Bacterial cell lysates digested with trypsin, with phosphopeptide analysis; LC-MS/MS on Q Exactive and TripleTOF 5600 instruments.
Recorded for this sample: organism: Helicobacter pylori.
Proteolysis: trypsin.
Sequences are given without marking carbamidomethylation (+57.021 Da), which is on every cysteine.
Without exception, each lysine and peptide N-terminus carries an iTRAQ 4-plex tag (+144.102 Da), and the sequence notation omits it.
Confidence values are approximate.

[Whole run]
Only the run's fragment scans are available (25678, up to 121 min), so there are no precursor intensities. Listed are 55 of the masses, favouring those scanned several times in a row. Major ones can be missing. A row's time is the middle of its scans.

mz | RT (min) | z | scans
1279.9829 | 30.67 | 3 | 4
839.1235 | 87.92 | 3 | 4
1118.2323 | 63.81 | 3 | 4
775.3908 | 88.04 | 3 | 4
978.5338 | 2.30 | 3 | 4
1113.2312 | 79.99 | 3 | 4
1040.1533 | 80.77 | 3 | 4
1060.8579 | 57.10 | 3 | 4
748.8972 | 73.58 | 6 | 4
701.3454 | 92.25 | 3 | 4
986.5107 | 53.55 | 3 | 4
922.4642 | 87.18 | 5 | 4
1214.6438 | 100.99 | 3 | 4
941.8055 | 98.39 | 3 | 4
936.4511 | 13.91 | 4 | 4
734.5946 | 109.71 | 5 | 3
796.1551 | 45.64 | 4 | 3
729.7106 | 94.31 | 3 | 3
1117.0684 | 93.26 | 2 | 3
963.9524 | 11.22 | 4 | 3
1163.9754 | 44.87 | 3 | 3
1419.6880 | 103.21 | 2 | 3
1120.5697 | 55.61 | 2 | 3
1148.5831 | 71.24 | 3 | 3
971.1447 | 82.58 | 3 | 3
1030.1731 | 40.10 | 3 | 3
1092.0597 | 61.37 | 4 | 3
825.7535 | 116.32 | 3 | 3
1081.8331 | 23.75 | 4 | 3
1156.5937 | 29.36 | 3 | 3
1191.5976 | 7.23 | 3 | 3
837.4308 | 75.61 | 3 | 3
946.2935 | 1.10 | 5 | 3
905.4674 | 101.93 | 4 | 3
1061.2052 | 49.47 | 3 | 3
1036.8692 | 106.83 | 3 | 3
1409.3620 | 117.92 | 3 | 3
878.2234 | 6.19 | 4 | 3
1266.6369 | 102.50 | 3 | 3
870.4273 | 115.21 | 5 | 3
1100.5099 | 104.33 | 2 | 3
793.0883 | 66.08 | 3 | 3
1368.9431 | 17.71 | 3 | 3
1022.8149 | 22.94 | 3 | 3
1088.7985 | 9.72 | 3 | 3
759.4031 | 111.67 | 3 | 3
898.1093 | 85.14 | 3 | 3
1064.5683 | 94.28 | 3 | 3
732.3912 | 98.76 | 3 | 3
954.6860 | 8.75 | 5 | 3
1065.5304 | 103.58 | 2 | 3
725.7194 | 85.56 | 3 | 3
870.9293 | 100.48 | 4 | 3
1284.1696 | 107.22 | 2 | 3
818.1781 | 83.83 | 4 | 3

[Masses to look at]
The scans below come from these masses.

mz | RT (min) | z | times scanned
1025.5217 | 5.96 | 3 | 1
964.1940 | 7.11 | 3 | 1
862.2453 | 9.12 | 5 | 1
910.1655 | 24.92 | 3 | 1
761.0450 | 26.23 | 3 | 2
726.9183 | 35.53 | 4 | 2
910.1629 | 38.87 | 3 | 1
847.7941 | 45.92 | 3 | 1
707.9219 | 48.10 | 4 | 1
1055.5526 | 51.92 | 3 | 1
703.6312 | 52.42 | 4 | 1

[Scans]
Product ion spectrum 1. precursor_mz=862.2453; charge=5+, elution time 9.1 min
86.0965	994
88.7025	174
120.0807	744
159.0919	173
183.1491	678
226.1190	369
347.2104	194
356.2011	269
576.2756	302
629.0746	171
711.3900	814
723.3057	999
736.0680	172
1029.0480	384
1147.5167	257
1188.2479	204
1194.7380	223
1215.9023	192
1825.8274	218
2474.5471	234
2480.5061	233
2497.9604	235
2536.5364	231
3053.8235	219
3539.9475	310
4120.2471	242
Peak identities:
y5	711.3900
y5 2+	356.2011
y17 2+	1029.0480
b2 +TT	347.2104
b4 +ND	576.2756
b5 +M[Oxidation]	723.3057
int PQ	226.1190
immonium L/I	86.0965
immonium F	120.0807
Potential peptides:
1) TTNDM[Oxidation]PIVDPQGFDALNLFPLQINPHFTNALPEGHK as its M+1 isotope - toss-up, 50%
2) TTNDM[Oxidation]PIVDPQGFDALN[Deamidated]LFPLQINPHFTNALPEGHK - long shot, 5%

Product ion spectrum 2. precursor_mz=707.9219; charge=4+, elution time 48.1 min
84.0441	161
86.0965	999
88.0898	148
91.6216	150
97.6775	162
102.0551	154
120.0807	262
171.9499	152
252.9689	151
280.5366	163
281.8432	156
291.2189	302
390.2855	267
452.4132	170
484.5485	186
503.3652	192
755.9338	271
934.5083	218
Peak identities:
y1 +K	291.2189
y2 +V	390.2855
y3 +L	503.3652
b12 2+	755.9338
b15 2+ +EVE	934.5083
immonium E-H2O	84.0441
immonium L/I	86.0965
immonium E	102.0551
Potential peptides:
1) AIEIKVPDIGADEVEITEILVK as its M+2 isotope - toss-up, 60%

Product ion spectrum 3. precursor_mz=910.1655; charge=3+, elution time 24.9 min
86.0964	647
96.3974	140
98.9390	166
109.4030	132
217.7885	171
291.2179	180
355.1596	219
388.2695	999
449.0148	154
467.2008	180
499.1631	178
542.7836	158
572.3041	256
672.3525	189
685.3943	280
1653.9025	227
Peak identities:
y1 +K	291.2179
y2 +P	388.2695
b5	685.3943
int PEQ	355.1596
immonium L/I	86.0964
Potential peptides:
1) NLEALALDLM[Oxidation]EPEQAVDLTLPK as its M+1 isotope - toss-up, 55%

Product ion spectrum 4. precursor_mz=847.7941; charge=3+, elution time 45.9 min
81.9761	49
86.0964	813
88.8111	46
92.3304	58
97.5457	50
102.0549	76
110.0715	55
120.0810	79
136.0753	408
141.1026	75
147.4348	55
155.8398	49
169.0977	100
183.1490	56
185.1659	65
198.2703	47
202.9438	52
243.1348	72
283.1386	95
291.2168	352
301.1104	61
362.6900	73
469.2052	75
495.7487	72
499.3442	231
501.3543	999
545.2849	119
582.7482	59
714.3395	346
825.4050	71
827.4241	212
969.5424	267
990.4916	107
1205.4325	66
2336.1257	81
Peak identities: nothing assigned
Potential peptides: not identified

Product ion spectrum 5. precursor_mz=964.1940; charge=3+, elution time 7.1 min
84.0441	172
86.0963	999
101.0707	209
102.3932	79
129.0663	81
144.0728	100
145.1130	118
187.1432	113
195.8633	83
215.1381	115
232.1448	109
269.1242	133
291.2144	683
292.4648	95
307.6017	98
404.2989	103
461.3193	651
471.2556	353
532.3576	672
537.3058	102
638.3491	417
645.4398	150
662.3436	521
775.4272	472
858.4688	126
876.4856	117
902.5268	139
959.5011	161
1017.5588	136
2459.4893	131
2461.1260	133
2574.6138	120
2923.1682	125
Peak identities:
y1 +K	291.2144
y2 +L	404.2989
y3 +G	461.3193
y4 +A	532.3576
y5 +L	645.4398
y7 +QE	902.5268
y8 +D	1017.5588
b1 +S	232.1448
b5	662.3436
b6 +L	775.4272
b7 +T	876.4856
b7-H2O	858.4688
b8-H2O	959.5011
int AG	129.0663
int LT-CO	187.1432
int LT	215.1381
int TIQQ	471.2556
immonium E-H2O	84.0441
immonium L/I	86.0963
immonium Q	101.0707
Potential peptides:
1) SLTSELTTLNATIQQQDQELAGLK - very likely, 90%

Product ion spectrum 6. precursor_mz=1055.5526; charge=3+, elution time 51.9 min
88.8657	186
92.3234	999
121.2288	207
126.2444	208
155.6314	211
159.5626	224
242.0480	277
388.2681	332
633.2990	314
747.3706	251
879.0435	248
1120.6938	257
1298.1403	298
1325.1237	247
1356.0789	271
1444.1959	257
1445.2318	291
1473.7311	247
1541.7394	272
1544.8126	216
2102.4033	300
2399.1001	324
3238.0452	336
Peak identities:
y2 +PK	388.2681
b6	633.2990
Potential peptides:
1) SGTDGAIALTGVDEAYTLEEFQHLLPK as its M+1 isotope - toss-up, 55%

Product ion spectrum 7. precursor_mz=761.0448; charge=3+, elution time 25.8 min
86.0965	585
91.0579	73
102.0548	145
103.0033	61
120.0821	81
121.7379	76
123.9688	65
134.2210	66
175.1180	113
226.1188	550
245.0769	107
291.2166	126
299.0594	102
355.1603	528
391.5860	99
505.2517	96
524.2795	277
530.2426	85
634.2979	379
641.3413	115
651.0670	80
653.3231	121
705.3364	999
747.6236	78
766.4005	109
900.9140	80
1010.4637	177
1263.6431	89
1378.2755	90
Peak identities:
y1 +R	175.1180
y4 +TTF	524.2795
y5 +E	653.3231
y6 +L	766.4005
y8 +DE	1010.4637
b3 +M[Oxidation]NV	505.2517
b4 +E	634.2979
b5 +A	705.3364
int PQ	226.1188
int DE	245.0769
int PQE	355.1603
immonium L/I	86.0965
immonium E	102.0548
immonium F	120.0821
Potential peptides:
1) M[Oxidation]NVEAPQEVIDELETTFR - very likely, 90%

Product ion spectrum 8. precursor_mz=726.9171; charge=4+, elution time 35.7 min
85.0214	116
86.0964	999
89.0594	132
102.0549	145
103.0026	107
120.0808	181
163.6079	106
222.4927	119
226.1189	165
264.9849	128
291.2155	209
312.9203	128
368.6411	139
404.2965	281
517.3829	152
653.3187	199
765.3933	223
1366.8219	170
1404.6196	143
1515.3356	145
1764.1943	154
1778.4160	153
Peak identities:
y1 +K	291.2155
y2 +L	404.2965
y3 +L	517.3829
b11 2+	765.3933
immonium L/I	86.0964
immonium E	102.0549
immonium F	120.0808
Potential peptides:
1) KPLHYAADCGQLEILEFLLLK as its M+1 isotope - toss-up, 60%

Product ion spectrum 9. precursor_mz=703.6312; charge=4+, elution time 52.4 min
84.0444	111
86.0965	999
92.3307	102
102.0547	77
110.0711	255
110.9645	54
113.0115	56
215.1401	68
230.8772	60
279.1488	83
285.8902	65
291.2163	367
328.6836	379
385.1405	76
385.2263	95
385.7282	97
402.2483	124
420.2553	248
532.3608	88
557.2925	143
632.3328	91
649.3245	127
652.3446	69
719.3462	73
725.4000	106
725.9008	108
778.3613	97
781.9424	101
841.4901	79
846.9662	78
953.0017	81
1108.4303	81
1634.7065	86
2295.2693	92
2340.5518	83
Peak identities:
y1 +K	291.2163
y2 +E	420.2553
y4 +ND	649.3245
y5 +E	778.3613
b3 +QFH	557.2925
b3 2+	279.1488
b4 2+ +V	328.6836
b5 2+ +L	385.2263
b11 2+	725.4000
b12 2+ +L	781.9424
y2-H2O	402.2483
int TI	215.1401
immonium E-H2O	84.0444
immonium L/I	86.0965
immonium E	102.0547
immonium H	110.0711
b5 2+ 13C	385.7282
b11 2+ 13C	725.9008
Potential peptides:
1) QFHVLLSTIHELQQTLENDEK as its M+1 isotope - very likely, 85%

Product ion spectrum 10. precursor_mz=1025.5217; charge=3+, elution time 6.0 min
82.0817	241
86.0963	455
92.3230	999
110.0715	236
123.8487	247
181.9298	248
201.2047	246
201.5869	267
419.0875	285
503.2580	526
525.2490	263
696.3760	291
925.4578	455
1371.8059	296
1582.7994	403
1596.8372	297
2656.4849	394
Peak identities:
y10 2+	696.3760
b3 +ETQ	503.2580
b7	925.4578
immonium L/I	86.0963
Potential peptides:
1) ETQPPDLPTTALGGCPSDWIQFLNK as its M+1 isotope - long shot, 35%

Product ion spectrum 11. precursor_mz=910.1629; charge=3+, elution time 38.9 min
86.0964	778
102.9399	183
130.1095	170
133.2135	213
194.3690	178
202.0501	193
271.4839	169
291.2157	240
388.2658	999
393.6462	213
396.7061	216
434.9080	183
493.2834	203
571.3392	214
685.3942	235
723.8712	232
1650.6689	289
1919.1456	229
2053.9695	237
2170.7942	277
Peak identities:
y1 +K	291.2157
y2 +P	388.2658
b5	685.3942
immonium L/I	86.0964
Potential peptides:
1) NLEALALDLM[Oxidation]EPEQAVDLTLPK as its M+1 isotope - toss-up, 55%
2) QGVEVKNAKSEEEQTSSSSK - long shot, 5%

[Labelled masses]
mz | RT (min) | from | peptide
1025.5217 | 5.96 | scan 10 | ETQPPDLPTTALGGCPSDWIQFLNK as its M+1 isotope (only a guess)
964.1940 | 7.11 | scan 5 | SLTSELTTLNATIQQQDQELAGLK
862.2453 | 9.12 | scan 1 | TTNDM[Oxidation]PIVDPQGFDALNLFPLQINPHFTNALPEGHK as its M+1 isotope (only a guess)
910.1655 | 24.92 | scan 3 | NLEALALDLM[Oxidation]EPEQAVDLTLPK as its M+1 isotope (uncertain)
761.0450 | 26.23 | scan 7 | M[Oxidation]NVEAPQEVIDELETTFR
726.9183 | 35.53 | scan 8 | KPLHYAADCGQLEILEFLLLK as its M+1 isotope (uncertain)
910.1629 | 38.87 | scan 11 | NLEALALDLM[Oxidation]EPEQAVDLTLPK as its M+1 isotope (uncertain)
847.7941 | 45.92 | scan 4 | no label
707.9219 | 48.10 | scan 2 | AIEIKVPDIGADEVEITEILVK as its M+2 isotope (uncertain)
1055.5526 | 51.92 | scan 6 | SGTDGAIALTGVDEAYTLEEFQHLLPK as its M+1 isotope (uncertain)
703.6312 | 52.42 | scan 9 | QFHVLLSTIHELQQTLENDEK as its M+1 isotope